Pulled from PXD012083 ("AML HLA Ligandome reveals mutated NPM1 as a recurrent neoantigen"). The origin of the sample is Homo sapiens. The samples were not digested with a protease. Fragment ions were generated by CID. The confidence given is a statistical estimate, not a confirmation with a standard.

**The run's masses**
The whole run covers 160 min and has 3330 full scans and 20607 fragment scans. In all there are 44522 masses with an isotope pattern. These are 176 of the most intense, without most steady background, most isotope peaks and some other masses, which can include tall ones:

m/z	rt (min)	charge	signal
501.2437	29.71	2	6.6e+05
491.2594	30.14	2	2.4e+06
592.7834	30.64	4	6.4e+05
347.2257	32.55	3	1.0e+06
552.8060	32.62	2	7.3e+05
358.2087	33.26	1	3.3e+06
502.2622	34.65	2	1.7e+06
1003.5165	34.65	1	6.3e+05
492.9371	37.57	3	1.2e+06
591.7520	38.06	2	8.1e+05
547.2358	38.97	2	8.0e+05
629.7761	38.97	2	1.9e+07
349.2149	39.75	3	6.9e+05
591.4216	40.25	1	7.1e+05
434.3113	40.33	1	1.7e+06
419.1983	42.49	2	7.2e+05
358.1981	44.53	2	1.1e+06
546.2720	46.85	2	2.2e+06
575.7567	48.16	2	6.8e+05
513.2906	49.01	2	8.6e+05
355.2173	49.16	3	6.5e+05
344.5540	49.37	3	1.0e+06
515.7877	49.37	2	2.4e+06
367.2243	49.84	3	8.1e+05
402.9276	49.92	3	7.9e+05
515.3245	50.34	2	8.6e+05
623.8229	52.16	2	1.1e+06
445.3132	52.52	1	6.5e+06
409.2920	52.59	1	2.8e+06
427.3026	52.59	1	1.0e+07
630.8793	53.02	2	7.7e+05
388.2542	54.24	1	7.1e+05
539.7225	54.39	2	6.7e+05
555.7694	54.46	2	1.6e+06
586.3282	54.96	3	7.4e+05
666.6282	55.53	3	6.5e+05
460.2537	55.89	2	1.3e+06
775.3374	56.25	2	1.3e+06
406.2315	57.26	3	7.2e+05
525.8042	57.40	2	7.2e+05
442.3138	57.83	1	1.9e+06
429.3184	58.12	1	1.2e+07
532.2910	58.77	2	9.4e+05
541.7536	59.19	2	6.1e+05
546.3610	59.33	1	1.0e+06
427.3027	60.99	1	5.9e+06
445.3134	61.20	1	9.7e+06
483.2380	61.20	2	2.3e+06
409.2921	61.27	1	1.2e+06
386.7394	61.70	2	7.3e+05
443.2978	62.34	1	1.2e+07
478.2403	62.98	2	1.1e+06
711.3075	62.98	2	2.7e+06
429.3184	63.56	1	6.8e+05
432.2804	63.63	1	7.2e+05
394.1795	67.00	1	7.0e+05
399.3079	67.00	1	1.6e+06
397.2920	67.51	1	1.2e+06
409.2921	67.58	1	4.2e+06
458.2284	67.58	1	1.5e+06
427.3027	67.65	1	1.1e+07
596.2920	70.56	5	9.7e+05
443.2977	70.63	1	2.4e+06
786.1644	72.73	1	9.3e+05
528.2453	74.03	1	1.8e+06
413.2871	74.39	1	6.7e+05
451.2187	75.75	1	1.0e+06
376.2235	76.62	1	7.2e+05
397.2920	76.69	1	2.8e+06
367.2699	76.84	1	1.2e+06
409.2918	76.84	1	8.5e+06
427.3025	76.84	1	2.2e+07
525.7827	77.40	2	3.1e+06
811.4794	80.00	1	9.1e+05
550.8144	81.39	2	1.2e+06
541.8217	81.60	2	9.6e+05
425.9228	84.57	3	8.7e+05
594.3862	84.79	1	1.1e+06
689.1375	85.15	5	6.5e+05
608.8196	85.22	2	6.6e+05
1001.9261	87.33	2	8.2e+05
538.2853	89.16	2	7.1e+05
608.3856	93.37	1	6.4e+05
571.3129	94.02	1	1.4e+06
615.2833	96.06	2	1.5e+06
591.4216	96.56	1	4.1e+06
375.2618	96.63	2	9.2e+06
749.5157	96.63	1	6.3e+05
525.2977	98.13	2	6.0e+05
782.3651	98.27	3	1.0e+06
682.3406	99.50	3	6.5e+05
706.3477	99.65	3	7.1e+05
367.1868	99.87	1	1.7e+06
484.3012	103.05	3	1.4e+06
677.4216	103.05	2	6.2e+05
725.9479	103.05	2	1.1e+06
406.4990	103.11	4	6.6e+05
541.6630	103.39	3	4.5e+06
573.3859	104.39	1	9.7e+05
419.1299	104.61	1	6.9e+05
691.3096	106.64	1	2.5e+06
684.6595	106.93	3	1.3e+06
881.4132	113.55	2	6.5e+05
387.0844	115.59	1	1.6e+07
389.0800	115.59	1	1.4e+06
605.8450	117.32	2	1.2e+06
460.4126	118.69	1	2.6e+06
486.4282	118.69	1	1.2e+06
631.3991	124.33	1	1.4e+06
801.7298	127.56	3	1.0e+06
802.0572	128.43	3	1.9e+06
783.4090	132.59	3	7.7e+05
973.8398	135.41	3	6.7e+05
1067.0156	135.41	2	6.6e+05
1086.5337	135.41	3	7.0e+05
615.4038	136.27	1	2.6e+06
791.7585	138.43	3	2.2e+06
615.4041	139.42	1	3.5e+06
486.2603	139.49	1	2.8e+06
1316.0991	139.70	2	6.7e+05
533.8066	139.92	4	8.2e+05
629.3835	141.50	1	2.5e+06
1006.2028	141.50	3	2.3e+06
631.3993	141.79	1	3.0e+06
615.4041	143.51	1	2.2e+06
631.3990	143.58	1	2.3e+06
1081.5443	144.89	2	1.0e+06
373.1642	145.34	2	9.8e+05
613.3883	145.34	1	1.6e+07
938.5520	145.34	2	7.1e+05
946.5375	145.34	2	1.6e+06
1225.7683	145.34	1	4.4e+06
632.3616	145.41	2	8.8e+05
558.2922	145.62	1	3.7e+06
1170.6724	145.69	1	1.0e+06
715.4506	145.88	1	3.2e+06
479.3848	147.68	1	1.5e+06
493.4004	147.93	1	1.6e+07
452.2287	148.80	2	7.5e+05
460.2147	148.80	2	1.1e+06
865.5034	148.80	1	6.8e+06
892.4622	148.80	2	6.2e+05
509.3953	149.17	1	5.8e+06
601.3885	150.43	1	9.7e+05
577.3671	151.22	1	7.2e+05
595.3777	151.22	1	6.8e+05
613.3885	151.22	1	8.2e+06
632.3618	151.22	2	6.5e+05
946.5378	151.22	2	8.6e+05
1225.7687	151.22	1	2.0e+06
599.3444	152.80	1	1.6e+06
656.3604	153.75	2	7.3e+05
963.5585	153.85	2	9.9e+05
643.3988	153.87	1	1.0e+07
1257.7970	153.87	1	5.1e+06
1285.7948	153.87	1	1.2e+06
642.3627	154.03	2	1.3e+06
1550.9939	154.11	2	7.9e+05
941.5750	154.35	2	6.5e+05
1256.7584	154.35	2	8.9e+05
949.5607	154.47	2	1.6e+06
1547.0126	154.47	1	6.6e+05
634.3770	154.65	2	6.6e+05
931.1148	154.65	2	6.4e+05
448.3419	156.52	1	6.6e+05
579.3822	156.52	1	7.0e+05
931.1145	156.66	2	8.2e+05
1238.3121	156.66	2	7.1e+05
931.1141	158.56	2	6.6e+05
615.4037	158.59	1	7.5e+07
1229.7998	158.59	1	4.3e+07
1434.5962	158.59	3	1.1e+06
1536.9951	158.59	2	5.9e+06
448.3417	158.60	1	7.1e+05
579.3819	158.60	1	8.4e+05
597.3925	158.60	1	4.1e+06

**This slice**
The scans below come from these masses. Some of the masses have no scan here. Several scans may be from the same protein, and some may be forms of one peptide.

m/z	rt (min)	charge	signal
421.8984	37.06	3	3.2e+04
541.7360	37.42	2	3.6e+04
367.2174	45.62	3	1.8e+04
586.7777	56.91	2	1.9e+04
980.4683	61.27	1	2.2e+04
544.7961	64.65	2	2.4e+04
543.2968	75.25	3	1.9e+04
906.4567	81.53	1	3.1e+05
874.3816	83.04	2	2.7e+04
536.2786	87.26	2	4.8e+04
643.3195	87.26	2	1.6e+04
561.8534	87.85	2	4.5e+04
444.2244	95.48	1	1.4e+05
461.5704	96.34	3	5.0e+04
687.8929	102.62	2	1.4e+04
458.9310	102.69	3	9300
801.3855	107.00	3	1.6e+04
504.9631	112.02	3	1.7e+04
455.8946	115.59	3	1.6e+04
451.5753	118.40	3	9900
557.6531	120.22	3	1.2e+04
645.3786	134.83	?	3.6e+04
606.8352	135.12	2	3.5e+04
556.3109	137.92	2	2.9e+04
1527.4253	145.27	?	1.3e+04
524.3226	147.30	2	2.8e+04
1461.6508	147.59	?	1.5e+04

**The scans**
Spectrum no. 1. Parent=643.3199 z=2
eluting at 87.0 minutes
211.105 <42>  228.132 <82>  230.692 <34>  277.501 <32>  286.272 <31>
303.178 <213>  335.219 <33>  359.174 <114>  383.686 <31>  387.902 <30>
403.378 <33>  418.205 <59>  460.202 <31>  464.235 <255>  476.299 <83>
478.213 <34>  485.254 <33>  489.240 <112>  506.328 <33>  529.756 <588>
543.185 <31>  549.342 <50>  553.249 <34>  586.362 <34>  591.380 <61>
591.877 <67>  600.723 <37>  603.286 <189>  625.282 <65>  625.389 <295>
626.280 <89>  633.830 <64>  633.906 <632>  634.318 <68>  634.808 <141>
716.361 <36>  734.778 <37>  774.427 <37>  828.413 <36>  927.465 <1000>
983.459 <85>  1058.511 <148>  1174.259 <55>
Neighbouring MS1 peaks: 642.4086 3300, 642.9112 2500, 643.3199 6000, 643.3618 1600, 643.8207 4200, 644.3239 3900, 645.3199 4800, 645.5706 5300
Explained peaks: b2-NH3 at 211.105 | b2 at 228.132 | y2 at 303.178 | b3 at 359.174 | y3 at 418.205 | y8++ at 464.235 | y4 at 489.240 | y9++ at 529.756 | b5-NH3 at 553.249 | y5 at 603.286 | precursor-H2O++ at 634.318 | precursor-NH3++ at 634.808 | y6 at 716.361 | y8 at 927.465 | b9 at 983.459 | y9 at 1058.511
Possible identities:
1) LNMPNLNADQR: almost certain
Protein: Immunoglobulin G-binding protein A (spa, P38507, Staphylococcus aureus), a common contaminant

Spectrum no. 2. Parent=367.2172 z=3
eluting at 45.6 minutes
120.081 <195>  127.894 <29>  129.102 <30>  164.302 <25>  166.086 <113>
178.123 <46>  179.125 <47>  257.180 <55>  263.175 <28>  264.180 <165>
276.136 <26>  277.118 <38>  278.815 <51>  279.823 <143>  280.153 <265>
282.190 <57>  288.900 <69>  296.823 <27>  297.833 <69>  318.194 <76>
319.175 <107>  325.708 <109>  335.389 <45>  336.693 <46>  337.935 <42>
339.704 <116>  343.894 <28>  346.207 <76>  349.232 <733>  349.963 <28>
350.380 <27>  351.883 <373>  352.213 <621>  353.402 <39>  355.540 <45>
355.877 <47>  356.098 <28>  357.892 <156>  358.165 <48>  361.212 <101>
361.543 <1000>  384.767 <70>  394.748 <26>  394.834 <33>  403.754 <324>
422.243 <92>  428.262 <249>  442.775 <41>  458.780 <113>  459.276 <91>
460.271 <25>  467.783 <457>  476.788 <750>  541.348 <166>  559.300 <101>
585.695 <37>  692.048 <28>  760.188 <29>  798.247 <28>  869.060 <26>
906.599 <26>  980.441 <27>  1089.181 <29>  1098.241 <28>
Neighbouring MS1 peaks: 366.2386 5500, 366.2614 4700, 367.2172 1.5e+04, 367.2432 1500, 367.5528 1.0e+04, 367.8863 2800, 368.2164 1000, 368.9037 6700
Explained peaks: imm(F) at 120.081 | y1 at 166.086 | y2-H2O at 276.136 | y2-NH3 at 277.118 | y4++ at 280.153 | y5++ at 336.693 | b6++ at 339.704 | precursor-H2O+++ at 361.212 | precursor-NH3+++ at 361.543 | b7-H2O++ at 394.748 | b7++ at 403.754 | y3 at 422.243 | b4 at 428.262 | b8-H2O++ at 458.780 | b8++ at 467.783 | b5 at 541.348 | y4 at 559.300
Possible identities:
1) SRLALHKQF: almost certain
Protein: THO complex subunit 5 (THOC5, Q13769)

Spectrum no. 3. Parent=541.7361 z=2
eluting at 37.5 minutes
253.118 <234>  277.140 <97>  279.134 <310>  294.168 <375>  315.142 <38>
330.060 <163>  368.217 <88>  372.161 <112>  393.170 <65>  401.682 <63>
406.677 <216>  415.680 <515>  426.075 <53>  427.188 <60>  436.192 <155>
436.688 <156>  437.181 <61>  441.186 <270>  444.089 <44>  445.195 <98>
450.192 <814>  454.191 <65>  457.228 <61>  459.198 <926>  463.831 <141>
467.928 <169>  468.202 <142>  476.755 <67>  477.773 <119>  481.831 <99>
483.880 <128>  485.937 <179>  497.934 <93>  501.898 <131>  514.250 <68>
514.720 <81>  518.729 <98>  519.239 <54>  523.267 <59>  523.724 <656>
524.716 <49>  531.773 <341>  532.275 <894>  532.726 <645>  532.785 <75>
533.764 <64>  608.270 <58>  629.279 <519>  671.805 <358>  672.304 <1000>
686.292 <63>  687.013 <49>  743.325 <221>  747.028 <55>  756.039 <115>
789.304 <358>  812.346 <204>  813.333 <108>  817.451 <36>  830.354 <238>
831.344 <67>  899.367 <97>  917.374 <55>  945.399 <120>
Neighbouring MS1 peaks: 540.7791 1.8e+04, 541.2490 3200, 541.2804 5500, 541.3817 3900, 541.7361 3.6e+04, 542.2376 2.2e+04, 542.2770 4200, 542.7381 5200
Explained peaks: y2 at 253.118 | b2-NH3 at 277.140 | b2 at 294.168 | b5++ at 315.142 | b7++ at 372.161 | b8-H2O++ at 406.677 | b8++ at 415.680 | b9-H2O++ at 450.192 | y5 at 454.191 | b3 at 457.228 | b9++ at 459.198 | b4 at 514.250 | precursor-H2O++ at 532.726 | b5 at 629.279 | b6 at 686.292 | b7 at 743.325 | y8 at 789.304 | b8-H2O at 812.346 | b8-NH3 at 813.333 | b8 at 830.354 | b9-H2O at 899.367 | b9 at 917.374 | y9 at 945.399
Possible identities:
1) HRYGDGGSSF: almost certain
Protein: Heterogeneous nuclear ribonucleoprotein H2 (HNRNPH2, P55795)

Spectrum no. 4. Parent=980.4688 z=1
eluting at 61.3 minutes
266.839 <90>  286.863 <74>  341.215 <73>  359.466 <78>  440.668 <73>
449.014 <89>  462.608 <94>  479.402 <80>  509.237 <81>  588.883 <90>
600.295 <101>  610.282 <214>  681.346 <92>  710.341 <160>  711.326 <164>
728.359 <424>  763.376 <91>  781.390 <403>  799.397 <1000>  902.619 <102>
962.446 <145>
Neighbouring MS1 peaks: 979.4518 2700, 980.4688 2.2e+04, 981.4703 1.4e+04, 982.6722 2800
Explained peaks: y5 at 509.237 | b7 at 600.295 | y6 at 610.282 | b8-H2O at 710.341 | b8-NH3 at 711.326 | b8 at 728.359 | b9-H2O at 781.390 | b9 at 799.397
Possible identities:
1) VGDVTGAQAY: almost certain
Protein: Interferon-induced transmembrane protein 2 (IFITM2, Q01629) (or a close relative)

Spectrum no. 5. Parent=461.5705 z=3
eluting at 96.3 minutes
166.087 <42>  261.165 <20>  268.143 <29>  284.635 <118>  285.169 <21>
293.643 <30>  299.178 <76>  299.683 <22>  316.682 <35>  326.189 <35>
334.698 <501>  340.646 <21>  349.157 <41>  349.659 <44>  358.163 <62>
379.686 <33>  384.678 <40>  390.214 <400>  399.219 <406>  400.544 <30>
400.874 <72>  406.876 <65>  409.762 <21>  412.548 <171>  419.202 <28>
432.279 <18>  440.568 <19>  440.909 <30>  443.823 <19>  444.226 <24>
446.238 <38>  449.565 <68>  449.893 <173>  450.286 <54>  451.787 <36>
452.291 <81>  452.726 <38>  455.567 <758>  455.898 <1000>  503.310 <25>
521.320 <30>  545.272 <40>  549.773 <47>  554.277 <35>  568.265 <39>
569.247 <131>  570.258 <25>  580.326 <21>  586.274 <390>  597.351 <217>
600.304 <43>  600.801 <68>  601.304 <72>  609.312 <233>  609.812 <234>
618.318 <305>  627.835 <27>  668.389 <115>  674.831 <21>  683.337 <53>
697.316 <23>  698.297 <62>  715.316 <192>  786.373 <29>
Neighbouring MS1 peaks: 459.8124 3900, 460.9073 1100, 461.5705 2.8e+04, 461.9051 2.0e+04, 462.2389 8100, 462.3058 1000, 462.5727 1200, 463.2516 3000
Explained peaks: y1 at 166.087 | b2-NH3 at 268.143 | b4-H2O++ at 284.635 | b2 at 285.169 | b4++ at 293.643 | y4++ at 299.178 | y5-NH3++ at 326.189 | y5++ at 334.698 | b5-H2O++ at 349.157 | b5++ at 358.163 | b6-H2O++ at 384.678 | y6-H2O++ at 390.214 | y6++ at 399.219 | y3 at 450.286 | precursor-H2O+++ at 455.567 | precursor-NH3+++ at 455.898 | internal-AFRK at 503.310 | b8++ at 545.272 | y8++ at 549.773 | b4-H2O at 568.265 | b4-NH3 at 569.247 | y4-NH3 at 580.326 | b4 at 586.274 | y4 at 597.351 | b9-H2O++ at 600.304 | b9-NH3++ at 600.801 | b9-NH3++ isotope at 601.304 | b9++ at 609.312 | b9++ isotope at 609.812 | y5 at 668.389 | b5-NH3 at 698.297 | b5 at 715.316
Possible identities:
1) QRWDEAFRKF: almost certain
Protein: DNA repair nuclease/redox regulator APEX1 (APEX1, P27695)

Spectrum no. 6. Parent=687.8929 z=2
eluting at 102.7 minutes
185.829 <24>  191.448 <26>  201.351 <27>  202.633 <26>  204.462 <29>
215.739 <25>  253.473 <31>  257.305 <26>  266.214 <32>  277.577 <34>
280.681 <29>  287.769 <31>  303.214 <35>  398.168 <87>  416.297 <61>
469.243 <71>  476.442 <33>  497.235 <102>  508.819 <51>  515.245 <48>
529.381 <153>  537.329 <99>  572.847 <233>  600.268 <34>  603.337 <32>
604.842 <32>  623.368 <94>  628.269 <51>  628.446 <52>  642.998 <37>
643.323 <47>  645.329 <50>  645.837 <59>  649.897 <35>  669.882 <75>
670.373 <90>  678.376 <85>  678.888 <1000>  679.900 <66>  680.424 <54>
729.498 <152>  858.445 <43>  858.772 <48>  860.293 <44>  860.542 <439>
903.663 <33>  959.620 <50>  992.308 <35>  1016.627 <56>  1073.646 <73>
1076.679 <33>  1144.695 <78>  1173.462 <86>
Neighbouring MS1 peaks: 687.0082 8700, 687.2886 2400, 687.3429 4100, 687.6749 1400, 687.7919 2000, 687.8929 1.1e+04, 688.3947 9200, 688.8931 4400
Explained peaks: y2 at 303.214 | b5-H2O at 398.168 | y3 at 416.297 | b6-H2O at 497.235 | y9++ at 508.819 | b6 at 515.245 | y4 at 529.381 | y10++ at 537.329 | y11++ at 572.847 | y12++ at 623.368 | b7-H2O at 628.269 | y5 at 628.446 | precursor-H2O++ at 678.888 | y6 at 729.498 | y7 at 860.542 | y9 at 1016.627 | y10 at 1073.646 | y11 at 1144.695
Possible identities:
1) ETAGGVMTVLIKR: almost certain
Protein: Heat shock cognate 71 kDa protein (HSPA8, P11142)

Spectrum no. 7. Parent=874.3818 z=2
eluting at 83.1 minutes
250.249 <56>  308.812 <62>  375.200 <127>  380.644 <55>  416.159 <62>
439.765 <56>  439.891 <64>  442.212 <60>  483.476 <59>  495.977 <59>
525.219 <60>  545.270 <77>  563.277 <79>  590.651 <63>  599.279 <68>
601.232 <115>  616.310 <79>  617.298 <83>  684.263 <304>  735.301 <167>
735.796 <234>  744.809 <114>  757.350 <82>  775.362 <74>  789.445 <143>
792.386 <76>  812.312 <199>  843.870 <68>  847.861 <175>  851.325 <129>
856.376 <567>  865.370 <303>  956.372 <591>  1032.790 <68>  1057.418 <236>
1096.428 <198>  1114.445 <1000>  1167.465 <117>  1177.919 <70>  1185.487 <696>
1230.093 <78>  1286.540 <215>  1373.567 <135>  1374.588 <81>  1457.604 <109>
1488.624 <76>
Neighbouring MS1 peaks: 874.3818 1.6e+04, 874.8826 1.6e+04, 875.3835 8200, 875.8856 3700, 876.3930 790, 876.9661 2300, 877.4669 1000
Explained peaks: b3 at 375.200 | b5-H2O at 545.270 | b5 at 563.277 | b6-H2O at 616.310 | b6-NH3 at 617.298 | y5 at 684.263 | y15-H2O++ at 735.301 | y15-NH3++ at 735.796 | b8-NH3 at 775.362 | b8 at 792.386 | y7 at 812.312 | y8-H2O at 851.325 | precursor-H2O++ at 865.370 | y9 at 956.372 | y10 at 1057.418 | y11-H2O at 1096.428 | y11 at 1114.445 | y12-H2O at 1167.465 | y12 at 1185.487 | y13 at 1286.540 | y14 at 1373.567
Possible identities:
1) FLNSTAGTSGGAYDHSY: almost certain
Protein: Heterogeneous nuclear ribonucleoprotein H2 (HNRNPH2, P55795)

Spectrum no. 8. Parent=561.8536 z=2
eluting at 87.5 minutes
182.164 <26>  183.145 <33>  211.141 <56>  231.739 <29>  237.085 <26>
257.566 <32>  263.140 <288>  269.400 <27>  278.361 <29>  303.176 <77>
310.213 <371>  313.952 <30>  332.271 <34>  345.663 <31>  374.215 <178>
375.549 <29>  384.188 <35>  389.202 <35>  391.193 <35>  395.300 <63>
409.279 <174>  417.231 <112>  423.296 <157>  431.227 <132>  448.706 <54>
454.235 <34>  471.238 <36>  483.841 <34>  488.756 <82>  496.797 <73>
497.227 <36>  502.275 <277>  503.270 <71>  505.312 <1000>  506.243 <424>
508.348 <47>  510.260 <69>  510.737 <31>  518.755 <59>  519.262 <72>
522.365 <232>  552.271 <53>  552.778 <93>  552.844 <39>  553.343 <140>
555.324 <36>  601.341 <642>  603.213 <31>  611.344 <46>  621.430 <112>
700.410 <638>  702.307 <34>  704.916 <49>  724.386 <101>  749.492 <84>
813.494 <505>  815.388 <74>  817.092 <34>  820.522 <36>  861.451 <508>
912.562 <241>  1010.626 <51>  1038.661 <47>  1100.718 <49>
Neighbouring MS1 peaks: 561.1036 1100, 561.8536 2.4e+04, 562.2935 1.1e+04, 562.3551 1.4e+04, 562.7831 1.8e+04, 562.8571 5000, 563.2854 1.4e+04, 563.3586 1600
Explained peaks: b2 at 211.141 | y2 at 303.176 | b3 at 310.213 | y3 at 374.215 | a4 at 395.300 | internal-PVLV at 409.279 | b4 at 423.296 | y9-NH3++ at 496.797 | y4 at 502.275 | y9++ at 505.312 | internal-PVLVV at 508.348 | b5 at 522.365 | precursor-H2O++ at 552.844 | precursor-NH3++ at 553.343 | y5 at 601.341 | b6 at 621.430 | y6 at 700.410 | b7 at 749.492 | y7 at 813.494 | b8 at 820.522 | y8 at 912.562
Possible identities:
1) IPVLVVQAQR: almost certain
Protein: Interferon-induced transmembrane protein 2 (IFITM2, Q01629)

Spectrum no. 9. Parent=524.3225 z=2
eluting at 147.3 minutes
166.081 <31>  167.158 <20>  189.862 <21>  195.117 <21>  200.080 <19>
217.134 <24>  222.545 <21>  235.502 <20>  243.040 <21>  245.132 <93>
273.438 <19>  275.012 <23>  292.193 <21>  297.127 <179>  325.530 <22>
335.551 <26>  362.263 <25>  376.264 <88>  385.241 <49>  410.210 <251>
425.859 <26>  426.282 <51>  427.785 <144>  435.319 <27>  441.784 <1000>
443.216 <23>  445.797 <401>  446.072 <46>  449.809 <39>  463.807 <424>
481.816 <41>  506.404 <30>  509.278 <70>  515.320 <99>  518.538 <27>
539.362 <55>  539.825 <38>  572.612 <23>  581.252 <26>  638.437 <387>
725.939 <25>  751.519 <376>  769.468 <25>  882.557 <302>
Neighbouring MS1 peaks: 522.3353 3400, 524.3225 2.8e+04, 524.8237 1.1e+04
Explained peaks: internal-LM at 245.132 | y2 at 297.127 | b7++ at 376.264 | y3 at 410.210 | b4 at 426.282 | b8++ at 441.784 | y4 at 509.278 | precursor-H2O++ at 515.320 | b5 at 539.362 | b6 at 638.437 | b7 at 751.519 | b8 at 882.557
Possible identities:
1) GRVLLVLMF: almost certain
Protein: Surfeit locus protein 4 (SURF4, O15260)

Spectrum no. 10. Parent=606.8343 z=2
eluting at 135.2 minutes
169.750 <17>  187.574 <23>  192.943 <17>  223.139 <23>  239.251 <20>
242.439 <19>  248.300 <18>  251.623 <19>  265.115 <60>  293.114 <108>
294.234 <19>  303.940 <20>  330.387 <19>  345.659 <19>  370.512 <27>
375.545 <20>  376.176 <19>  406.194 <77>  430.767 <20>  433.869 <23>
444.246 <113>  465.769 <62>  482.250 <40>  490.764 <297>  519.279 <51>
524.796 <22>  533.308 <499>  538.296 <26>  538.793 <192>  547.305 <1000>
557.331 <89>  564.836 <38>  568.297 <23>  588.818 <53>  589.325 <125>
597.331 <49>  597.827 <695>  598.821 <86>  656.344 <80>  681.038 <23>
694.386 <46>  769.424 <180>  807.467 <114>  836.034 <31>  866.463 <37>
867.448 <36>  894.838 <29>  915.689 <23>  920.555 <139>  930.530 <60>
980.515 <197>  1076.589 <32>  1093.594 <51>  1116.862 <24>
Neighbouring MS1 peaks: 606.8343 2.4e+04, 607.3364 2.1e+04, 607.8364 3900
Explained peaks: a2 at 265.115 | b2 at 293.114 | b3 at 406.194 | y4 at 444.246 | b8-NH3++ at 482.250 | b8++ at 490.764 | b4 at 519.279 | b9-H2O++ at 538.296 | b9-NH3++ at 538.793 | b9++ at 547.305 | y5 at 557.331 | precursor-H2O++ at 597.827 | b5 at 656.344 | y6 at 694.386 | b6 at 769.424 | y7 at 807.467 | b7 at 866.463 | y8 at 920.555 | b8 at 980.515 | b9-NH3 at 1076.589 | b9 at 1093.594
Possible identities:
1) YEILHLPNLT: almost certain
Protein: Immunoglobulin G-binding protein A (spa, P38507, Staphylococcus aureus), a common contaminant

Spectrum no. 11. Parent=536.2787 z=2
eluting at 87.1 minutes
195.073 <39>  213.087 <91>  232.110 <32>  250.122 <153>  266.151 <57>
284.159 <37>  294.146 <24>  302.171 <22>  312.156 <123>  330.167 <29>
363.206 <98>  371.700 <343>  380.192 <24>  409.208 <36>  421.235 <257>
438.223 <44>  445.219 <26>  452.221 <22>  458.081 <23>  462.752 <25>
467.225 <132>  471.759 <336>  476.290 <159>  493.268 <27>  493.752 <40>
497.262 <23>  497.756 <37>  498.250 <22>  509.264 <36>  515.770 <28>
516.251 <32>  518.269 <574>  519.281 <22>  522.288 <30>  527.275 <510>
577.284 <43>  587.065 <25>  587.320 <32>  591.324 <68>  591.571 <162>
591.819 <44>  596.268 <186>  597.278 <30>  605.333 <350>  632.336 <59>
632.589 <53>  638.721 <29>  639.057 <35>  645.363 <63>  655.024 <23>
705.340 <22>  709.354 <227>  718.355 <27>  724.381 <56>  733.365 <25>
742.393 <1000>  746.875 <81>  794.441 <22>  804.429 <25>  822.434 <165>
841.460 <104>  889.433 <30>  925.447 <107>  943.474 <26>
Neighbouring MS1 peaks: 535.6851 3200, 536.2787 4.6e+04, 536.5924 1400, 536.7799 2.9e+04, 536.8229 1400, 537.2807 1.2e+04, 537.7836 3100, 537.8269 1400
Explained peaks: b2-H2O at 213.087 | y2-H2O at 232.110 | y2 at 250.122 | a3 at 302.171 | b3-H2O at 312.156 | b3 at 330.167 | y3 at 363.206 | y6++ at 371.700 | internal-HEI at 380.192 | y7++ at 421.235 | y8-H2O++ at 462.752 | b4 at 467.225 | y8++ at 471.759 | y4 at 476.290 | precursor-H2O++ at 527.275 | y5-H2O at 587.320 | b5 at 596.268 | y5 at 605.333 | b6 at 709.354 | y6-H2O at 724.381 | y6 at 742.393 | a7 at 794.441 | b7-H2O at 804.429 | b7 at 822.434 | y7 at 841.460 | b8 at 925.447
Possible identities:
1) [Acetyl]-STVHEILCK: almost certain
Protein: Annexin A2 (ANXA2, P07355) (or a close relative)

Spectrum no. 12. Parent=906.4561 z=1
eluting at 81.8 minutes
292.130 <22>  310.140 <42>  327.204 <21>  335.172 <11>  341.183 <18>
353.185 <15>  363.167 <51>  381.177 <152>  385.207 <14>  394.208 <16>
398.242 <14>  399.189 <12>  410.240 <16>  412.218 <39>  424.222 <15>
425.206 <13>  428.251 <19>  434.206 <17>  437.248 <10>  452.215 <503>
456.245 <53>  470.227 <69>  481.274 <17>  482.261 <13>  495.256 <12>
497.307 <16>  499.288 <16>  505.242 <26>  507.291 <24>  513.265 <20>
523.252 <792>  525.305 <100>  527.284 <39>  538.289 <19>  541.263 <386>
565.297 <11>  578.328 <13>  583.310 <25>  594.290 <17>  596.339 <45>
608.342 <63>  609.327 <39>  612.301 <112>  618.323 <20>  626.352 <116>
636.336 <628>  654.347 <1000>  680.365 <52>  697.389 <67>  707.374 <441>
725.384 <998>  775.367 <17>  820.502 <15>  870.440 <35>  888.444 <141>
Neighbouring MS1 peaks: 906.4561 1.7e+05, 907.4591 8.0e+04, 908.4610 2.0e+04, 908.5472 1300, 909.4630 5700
Explained peaks: internal-AAAI at 327.204 | internal-PTAA at 341.183 | b4-H2O at 381.177 | b4 at 399.189 | internal-PTAAA at 412.218 | y4 at 437.248 | b5-H2O at 452.215 | b5 at 470.227 | a6 at 513.265 | b6-H2O at 523.252 | internal-PTAAAI at 525.305 | b6 at 541.263 | a7 at 626.352 | b7-H2O at 636.336 | b7 at 654.347 | y7 at 680.365 | a8 at 697.389 | b8-H2O at 707.374 | b8 at 725.384 | precursor-H2O at 888.444
Possible identities:
1) EPTAAAIAY: highly likely
Protein: Heat shock cognate 71 kDa protein (HSPA8, P11142) (or a close relative)

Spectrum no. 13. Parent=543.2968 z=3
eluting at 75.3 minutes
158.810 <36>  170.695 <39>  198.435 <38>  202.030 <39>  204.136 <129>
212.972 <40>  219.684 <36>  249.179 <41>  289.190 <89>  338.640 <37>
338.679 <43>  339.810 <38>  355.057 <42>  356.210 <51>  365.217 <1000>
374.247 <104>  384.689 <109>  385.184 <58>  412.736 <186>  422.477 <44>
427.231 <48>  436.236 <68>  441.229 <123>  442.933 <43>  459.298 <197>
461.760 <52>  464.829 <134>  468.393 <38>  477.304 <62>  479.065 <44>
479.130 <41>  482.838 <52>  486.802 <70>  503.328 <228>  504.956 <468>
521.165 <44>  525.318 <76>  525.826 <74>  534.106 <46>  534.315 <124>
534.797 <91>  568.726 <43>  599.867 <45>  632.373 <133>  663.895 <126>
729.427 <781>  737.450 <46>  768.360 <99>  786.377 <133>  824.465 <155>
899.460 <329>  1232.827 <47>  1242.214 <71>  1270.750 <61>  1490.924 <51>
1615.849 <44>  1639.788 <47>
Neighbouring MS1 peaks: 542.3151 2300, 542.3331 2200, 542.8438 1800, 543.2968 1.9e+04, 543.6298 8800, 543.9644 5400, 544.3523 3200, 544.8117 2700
Explained peaks: y6-H2O++ at 356.210 | y6++ at 365.217 | b7-H2O++ at 384.689 | b8-H2O++ at 441.229 | y11+++ at 442.933 | y4 at 503.328 | y13+++ at 504.956 | y10++ at 599.867 | y5 at 632.373 | y11++ at 663.895 | y6 at 729.427 | b7-H2O at 768.360 | b7 at 786.377 | b8 at 899.460
Possible identities:
1) DGEQRISLPESLKR: highly likely
Protein: Complement C3 (C3, P01024)

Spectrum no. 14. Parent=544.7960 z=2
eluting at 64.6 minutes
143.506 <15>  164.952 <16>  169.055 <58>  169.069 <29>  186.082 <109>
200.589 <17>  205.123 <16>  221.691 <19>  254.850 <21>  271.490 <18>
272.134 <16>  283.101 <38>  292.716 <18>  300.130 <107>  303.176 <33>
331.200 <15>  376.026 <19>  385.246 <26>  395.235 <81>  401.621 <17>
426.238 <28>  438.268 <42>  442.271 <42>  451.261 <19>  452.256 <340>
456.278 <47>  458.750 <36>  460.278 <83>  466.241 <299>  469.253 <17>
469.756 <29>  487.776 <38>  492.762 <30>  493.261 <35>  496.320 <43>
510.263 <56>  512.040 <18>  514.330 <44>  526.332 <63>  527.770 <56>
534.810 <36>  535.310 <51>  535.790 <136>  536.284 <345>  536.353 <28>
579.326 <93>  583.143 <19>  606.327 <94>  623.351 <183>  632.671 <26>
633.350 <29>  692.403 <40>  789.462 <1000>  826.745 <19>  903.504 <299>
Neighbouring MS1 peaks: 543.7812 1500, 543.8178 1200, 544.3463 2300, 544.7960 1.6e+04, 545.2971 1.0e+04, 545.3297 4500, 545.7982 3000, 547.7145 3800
Explained peaks: a3 at 272.134 | b3-NH3 at 283.101 | b3 at 300.130 | y2 at 303.176 | y6++ at 395.235 | internal-NPLI at 438.268 | y7++ at 452.256 | y3 at 466.241 | y8++ at 487.776 | b5 at 510.263 | precursor-H2O++ at 535.790 | precursor-NH3++ at 536.284 | y4 at 579.326 | b6-NH3 at 606.327 | b6 at 623.351 | y5 at 692.403 | y6 at 789.462 | y7 at 903.504
Possible identities:
1) NANPLIYQR: almost certain
Protein: Cytosolic iron-sulfur assembly component 2B (CIAO2B, Q9Y3D0)

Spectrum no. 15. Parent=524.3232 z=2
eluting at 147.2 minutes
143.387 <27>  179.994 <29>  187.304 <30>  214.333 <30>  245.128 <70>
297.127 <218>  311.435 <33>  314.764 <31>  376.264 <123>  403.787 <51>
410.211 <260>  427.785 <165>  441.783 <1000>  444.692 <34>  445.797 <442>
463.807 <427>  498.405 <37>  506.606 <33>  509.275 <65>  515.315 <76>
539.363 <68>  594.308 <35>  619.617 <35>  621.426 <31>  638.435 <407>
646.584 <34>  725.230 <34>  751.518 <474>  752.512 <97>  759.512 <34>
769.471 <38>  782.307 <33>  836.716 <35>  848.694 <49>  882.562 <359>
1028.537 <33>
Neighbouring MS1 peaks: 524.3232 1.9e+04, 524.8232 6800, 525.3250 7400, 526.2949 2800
Same precursor as scan 9 and at about the same time. Shared peaks include that scan's b6, b7, b7++, b8, b8++, y2, y3 and y4.
Explained peaks: y2 at 297.127 | b7++ at 376.264 | y3 at 410.211 | b8++ at 441.783 | y4 at 509.275 | precursor-H2O++ at 515.315 | b5 at 539.363 | b6 at 638.435 | b7 at 751.518 | b8 at 882.562
Possible identities:
1) GRVLLVLMF: almost certain
Protein: Surfeit locus protein 4 (SURF4, O15260)

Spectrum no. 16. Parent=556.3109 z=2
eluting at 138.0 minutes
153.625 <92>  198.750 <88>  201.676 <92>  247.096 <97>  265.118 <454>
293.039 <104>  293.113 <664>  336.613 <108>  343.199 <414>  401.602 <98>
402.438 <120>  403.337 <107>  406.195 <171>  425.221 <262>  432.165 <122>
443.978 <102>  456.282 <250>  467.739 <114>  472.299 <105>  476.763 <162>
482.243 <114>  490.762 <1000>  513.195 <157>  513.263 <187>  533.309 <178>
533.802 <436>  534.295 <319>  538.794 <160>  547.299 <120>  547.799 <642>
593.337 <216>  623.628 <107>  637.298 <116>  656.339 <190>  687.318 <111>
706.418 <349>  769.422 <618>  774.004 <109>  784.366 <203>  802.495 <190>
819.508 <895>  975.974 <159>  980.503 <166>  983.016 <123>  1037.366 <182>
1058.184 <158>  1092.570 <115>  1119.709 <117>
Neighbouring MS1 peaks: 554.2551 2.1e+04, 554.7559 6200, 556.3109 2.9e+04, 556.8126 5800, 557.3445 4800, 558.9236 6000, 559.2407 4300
Relative to scan 10, this peptide measures about 101.05 Da lighter. Shared peaks include scan 10's b2, b3, b5, b6, b8 and b8++. Shifted by that mass: scan 10's y4 to 343.199 (y3 here), y5 to 456.282 (y4 here), y6 to 593.337 (y5 here), y7 to 706.418 (y6 here), y8 to 819.508 (y7 here).
Explained peaks: a2 at 265.118 | b2 at 293.113 | y3 at 343.199 | b3 at 406.195 | y4 at 456.282 | b8-NH3++ at 482.243 | b8++ at 490.762 | precursor-H2O++ at 547.299 | precursor-NH3++ at 547.799 | y5 at 593.337 | b5 at 656.339 | y6 at 706.418 | b6 at 769.422 | y7 at 819.508 | b8 at 980.503
Possible identities:
1) YEILHLPNL: almost certain
Protein: Immunoglobulin G-binding protein A (spa, P38507, Staphylococcus aureus), a common contaminant

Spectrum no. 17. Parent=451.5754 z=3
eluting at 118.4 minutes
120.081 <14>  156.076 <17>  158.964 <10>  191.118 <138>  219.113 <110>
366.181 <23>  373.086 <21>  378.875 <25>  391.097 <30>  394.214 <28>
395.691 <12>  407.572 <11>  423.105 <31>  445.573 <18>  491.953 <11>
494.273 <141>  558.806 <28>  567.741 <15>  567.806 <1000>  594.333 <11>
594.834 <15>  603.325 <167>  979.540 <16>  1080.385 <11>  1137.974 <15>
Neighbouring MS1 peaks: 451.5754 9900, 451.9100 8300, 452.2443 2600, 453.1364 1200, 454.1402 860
Explained peaks: imm(F) at 120.081 | y1 at 156.076 | a2 at 191.118 | b2 at 219.113 | b3 at 366.181 | y9+++ at 378.875 | y6++ at 394.214 | precursor-H2O+++ at 445.573 | y8++ at 494.273 | y9-H2O++ at 558.806 | y9++ at 567.806 | y10++ at 603.325
Possible identities:
1) FAFSLYRQLAH: almost certain
Protein: Alpha-1-antitrypsin (SERPINA1, P01009)

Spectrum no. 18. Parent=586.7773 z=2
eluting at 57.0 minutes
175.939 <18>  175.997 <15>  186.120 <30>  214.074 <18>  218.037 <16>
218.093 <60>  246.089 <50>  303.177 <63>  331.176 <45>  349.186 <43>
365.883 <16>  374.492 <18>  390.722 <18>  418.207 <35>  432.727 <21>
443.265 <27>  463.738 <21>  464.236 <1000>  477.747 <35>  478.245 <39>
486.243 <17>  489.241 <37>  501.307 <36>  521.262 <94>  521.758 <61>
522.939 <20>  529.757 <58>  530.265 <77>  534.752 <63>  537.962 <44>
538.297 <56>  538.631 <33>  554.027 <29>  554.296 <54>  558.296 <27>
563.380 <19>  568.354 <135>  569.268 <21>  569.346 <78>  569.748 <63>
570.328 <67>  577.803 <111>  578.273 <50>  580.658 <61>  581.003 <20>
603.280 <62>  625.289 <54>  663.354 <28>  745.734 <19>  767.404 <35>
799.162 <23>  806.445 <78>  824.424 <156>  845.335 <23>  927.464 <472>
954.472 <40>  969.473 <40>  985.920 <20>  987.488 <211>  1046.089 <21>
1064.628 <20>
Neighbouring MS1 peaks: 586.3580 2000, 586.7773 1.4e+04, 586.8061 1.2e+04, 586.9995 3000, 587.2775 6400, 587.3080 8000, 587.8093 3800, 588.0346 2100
Against scan 1, the neutral mass is about 113.09 Da lighter. Recurring here: that scan's y2, y3, y4, y5, y8, y8++ and y9++. Moved by the same mass: scan 1's b3 to 246.089 (b2 here).
Explained peaks: a2 at 218.093 | b2 at 246.089 | y2 at 303.177 | y3 at 418.207 | y8++ at 464.236 | y4 at 489.241 | y9++ at 529.757 | precursor-NH3++ at 578.273 | y5 at 603.280 | internal-PNLNAD at 625.289 | y8 at 927.464
Possible identities:
1) NMPNLNADQR: almost certain
Protein: Immunoglobulin G-binding protein A (spa, P38507, Staphylococcus aureus), a common contaminant

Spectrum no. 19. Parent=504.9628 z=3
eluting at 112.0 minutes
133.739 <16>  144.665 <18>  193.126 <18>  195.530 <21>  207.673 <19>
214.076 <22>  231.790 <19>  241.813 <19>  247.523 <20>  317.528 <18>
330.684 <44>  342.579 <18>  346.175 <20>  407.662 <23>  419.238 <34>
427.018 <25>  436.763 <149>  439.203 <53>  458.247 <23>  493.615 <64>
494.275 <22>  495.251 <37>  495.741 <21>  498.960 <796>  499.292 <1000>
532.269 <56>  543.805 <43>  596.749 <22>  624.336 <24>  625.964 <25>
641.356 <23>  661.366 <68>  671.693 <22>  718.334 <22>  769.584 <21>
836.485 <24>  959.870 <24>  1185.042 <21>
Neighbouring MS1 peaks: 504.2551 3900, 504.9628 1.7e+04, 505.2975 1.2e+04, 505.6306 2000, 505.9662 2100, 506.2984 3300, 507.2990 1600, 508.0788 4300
Explained peaks: y5++ at 330.684 | y7++ at 436.763 | y8++ at 494.275 | precursor-H2O+++ at 498.960 | precursor-NH3+++ at 499.292 | y4 at 532.269 | y9++ at 543.805 | b6-NH3 at 624.336 | b6 at 641.356 | b12-NH3++ at 661.366 | b8-NH3 at 836.485
Possible identities:
1) QGKIVDLVKELDR: highly likely
Protein: Alpha-1-antitrypsin (SERPINA1, P01009)

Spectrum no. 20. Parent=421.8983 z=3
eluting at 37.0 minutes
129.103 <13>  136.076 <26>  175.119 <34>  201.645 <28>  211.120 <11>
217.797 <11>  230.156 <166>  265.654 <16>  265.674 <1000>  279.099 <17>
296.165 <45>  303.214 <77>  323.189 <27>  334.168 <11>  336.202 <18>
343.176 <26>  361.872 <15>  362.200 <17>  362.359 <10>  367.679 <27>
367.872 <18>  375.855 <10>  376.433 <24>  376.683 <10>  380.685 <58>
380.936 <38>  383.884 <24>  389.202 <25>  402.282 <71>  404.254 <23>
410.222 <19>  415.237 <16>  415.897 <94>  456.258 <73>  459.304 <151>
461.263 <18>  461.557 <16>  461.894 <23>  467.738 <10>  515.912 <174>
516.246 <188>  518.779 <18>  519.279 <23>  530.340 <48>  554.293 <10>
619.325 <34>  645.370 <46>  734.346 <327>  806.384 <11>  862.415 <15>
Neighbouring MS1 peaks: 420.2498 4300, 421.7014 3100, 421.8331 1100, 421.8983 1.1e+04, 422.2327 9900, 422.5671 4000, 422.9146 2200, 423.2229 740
Explained peaks: imm(Y) at 136.076 | y1 at 175.119 | y3++ at 201.645 | b2-NH3 at 211.120 | y4++ at 230.156 | y5++ at 265.674 | internal-YD at 279.099 | y2 at 303.214 | y6++ at 323.189 | b3 at 343.176 | b6++ at 367.679 | y3 at 402.282 | precursor-H2O+++ at 415.897 | b4 at 456.258 | y4 at 459.304 | y8++ at 461.263 | y9++ at 518.779 | y9++ isotope at 519.279 | y5 at 530.340 | b5 at 619.325 | y6 at 645.370 | b6 at 734.346 | b8 at 862.415
Possible identities:
1) ARDLYDAGVKR: almost certain
Protein: Annexin A2 (ANXA2, P07355)

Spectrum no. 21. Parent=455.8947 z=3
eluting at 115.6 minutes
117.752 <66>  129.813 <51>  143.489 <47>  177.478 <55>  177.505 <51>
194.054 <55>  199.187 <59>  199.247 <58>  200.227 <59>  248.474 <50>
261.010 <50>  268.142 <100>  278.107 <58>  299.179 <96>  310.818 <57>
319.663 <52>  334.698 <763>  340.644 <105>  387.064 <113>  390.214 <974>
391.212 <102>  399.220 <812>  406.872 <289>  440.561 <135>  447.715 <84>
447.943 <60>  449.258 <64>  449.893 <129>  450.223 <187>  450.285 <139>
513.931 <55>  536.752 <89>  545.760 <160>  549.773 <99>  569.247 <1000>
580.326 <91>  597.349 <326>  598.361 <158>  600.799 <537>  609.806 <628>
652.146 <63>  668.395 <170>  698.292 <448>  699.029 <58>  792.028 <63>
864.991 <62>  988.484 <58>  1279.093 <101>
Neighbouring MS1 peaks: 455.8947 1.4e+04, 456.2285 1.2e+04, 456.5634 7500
Against scan 5, this peptide measures about 17.03 Da lighter. Shared peaks include scan 5's y3, y4, y4++, y5, y5++, y6++ and y8++. Shifted by that mass, divided by the ion's charge: scan 5's b2 to 268.142, b4 to 569.247, b5 to 698.292, b8++ to 536.752, b9++ to 600.799.
Explained peaks: b2 at 268.142 | y4++ at 299.179 | y5++ at 334.698 | b5-H2O++ at 340.644 | y6-H2O++ at 390.214 | y6++ at 399.220 | precursor-H2O+++ at 449.893 | precursor-NH3+++ at 450.223 | y3 at 450.285 | b8++ at 536.752 | y8++ at 549.773 | b4 at 569.247 | y4-NH3 at 580.326 | y4 at 597.349 | b9++ at 600.799 | y5 at 668.395 | b5 at 698.292
Possible identities:
1) [Gln->pyro-Glu]-QRWDEAFRKF: almost certain
Protein: DNA repair nuclease/redox regulator APEX1 (APEX1, P27695)

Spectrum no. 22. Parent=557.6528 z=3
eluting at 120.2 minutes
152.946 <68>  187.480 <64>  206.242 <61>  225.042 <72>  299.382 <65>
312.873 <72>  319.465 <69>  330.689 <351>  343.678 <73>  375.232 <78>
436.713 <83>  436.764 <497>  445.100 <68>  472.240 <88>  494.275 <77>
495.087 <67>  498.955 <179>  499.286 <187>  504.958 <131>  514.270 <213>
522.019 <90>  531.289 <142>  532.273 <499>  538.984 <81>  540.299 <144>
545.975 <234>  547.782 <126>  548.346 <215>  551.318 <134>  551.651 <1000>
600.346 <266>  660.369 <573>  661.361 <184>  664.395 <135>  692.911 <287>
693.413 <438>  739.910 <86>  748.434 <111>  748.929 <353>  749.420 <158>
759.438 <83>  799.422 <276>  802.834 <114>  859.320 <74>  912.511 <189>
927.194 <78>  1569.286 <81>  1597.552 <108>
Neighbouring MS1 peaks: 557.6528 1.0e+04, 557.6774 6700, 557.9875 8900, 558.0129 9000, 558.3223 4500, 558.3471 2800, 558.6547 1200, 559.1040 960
Relative to scan 19, this peptide measures about 158.07 Da heavier. The peaks in common include that scan's y4, y5++, y7++ and y8++. Shifted by that mass: that scan's b6 to 799.422 (b8 here).
Explained peaks: y5++ at 330.689 | y7++ at 436.764 | y8++ at 494.275 | y4-H2O at 514.270 | y4 at 532.273 | precursor-H2O+++ at 551.651 | y10++ at 600.346 | y5 at 660.369 | y11++ at 664.395 | y12++ at 692.911 | y12++ isotope at 693.413 | b14-H2O++ at 739.910 | y13-NH3++ at 748.434 | b14++ at 748.929 | y6 at 759.438 | b8 at 799.422 | b9 at 912.511
Possible identities:
1) GTQGKIVDLVKELDR: almost certain
Protein: Alpha-1-antitrypsin (SERPINA1, P01009)

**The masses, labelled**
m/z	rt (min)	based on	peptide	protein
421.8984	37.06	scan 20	ARDLYDAGVKR	ANXA2
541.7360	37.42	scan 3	HRYGDGGSSF	HNRNPH2
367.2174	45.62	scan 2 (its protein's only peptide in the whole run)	SRLALHKQF	THOC5 (rests on one peptide)
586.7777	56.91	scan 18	NMPNLNADQR	spa of Staphylococcus aureus, a contaminant
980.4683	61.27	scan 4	VGDVTGAQAY	IFITM2 (or a close relative)
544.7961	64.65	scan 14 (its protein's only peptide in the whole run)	NANPLIYQR	CIAO2B (rests on one peptide)
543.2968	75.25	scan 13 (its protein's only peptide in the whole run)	DGEQRISLPESLKR	C3 (rests on one peptide)
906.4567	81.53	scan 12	EPTAAAIAY	HSPA8 (or a close relative)
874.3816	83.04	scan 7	FLNSTAGTSGGAYDHSY	HNRNPH2
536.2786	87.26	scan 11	[Acetyl]-STVHEILCK	ANXA2 (or a close relative)
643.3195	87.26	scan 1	LNMPNLNADQR	spa of Staphylococcus aureus, a contaminant
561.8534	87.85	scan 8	IPVLVVQAQR	IFITM2
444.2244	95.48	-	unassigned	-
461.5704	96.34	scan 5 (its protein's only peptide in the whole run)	QRWDEAFRKF	APEX1 (rests on one peptide)
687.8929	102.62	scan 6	ETAGGVMTVLIKR	HSPA8
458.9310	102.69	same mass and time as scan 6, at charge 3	ETAGGVMTVLIKR	HSPA8
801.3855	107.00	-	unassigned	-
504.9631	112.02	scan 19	QGKIVDLVKELDR	SERPINA1
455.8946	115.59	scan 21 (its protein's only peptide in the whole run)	[Gln->pyro-Glu]-QRWDEAFRKF	APEX1 (rests on one peptide)
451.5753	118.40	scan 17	FAFSLYRQLAH	SERPINA1
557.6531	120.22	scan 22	GTQGKIVDLVKELDR	SERPINA1
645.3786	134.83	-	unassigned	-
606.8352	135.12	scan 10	YEILHLPNLT	spa of Staphylococcus aureus, a contaminant
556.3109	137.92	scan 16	YEILHLPNL	spa of Staphylococcus aureus, a contaminant
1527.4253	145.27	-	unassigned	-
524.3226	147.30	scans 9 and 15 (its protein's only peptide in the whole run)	GRVLLVLMF	SURF4 (rests on one peptide)
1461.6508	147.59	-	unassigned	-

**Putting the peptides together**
- Scans 1, 10, 16 and 18: 4 peptides of Immunoglobulin G-binding protein A (spa, P38507, Staphylococcus aureus), a common contaminant. These scans cover residues 51-61, 225-233 and 283-292 of its 508 residues.
- Scans 3 and 7: 2 peptides of Heterogeneous nuclear ribonucleoprotein H2 (HNRNPH2, P55795). These scans cover residues 274-283 and 360-376 of its 449 residues.
- Scans 4 and 8: 2 peptides of Interferon-induced transmembrane protein 2 (IFITM2, Q01629). These scans cover residues 89-98 and 123-132 of its 132 residues. 1 of the peptides could also come from a close relative.
- Scans 6 and 12: 2 peptides of Heat shock cognate 71 kDa protein (HSPA8, P11142). These scans cover residues 175-183 and 404-416 of its 646 residues. 1 of the peptides could also come from a close relative.
- Scans 11 and 20: 2 peptides of Annexin A2 (ANXA2, P07355). These scans cover residues 2-10 and 195-205 of its 339 residues. 1 of the peptides could also come from a close relative.
- Scans 17, 19 and 22: 3 peptides of Alpha-1-antitrypsin (SERPINA1, P01009). These scans cover residues 57-67 and 188-202 of its 418 residues.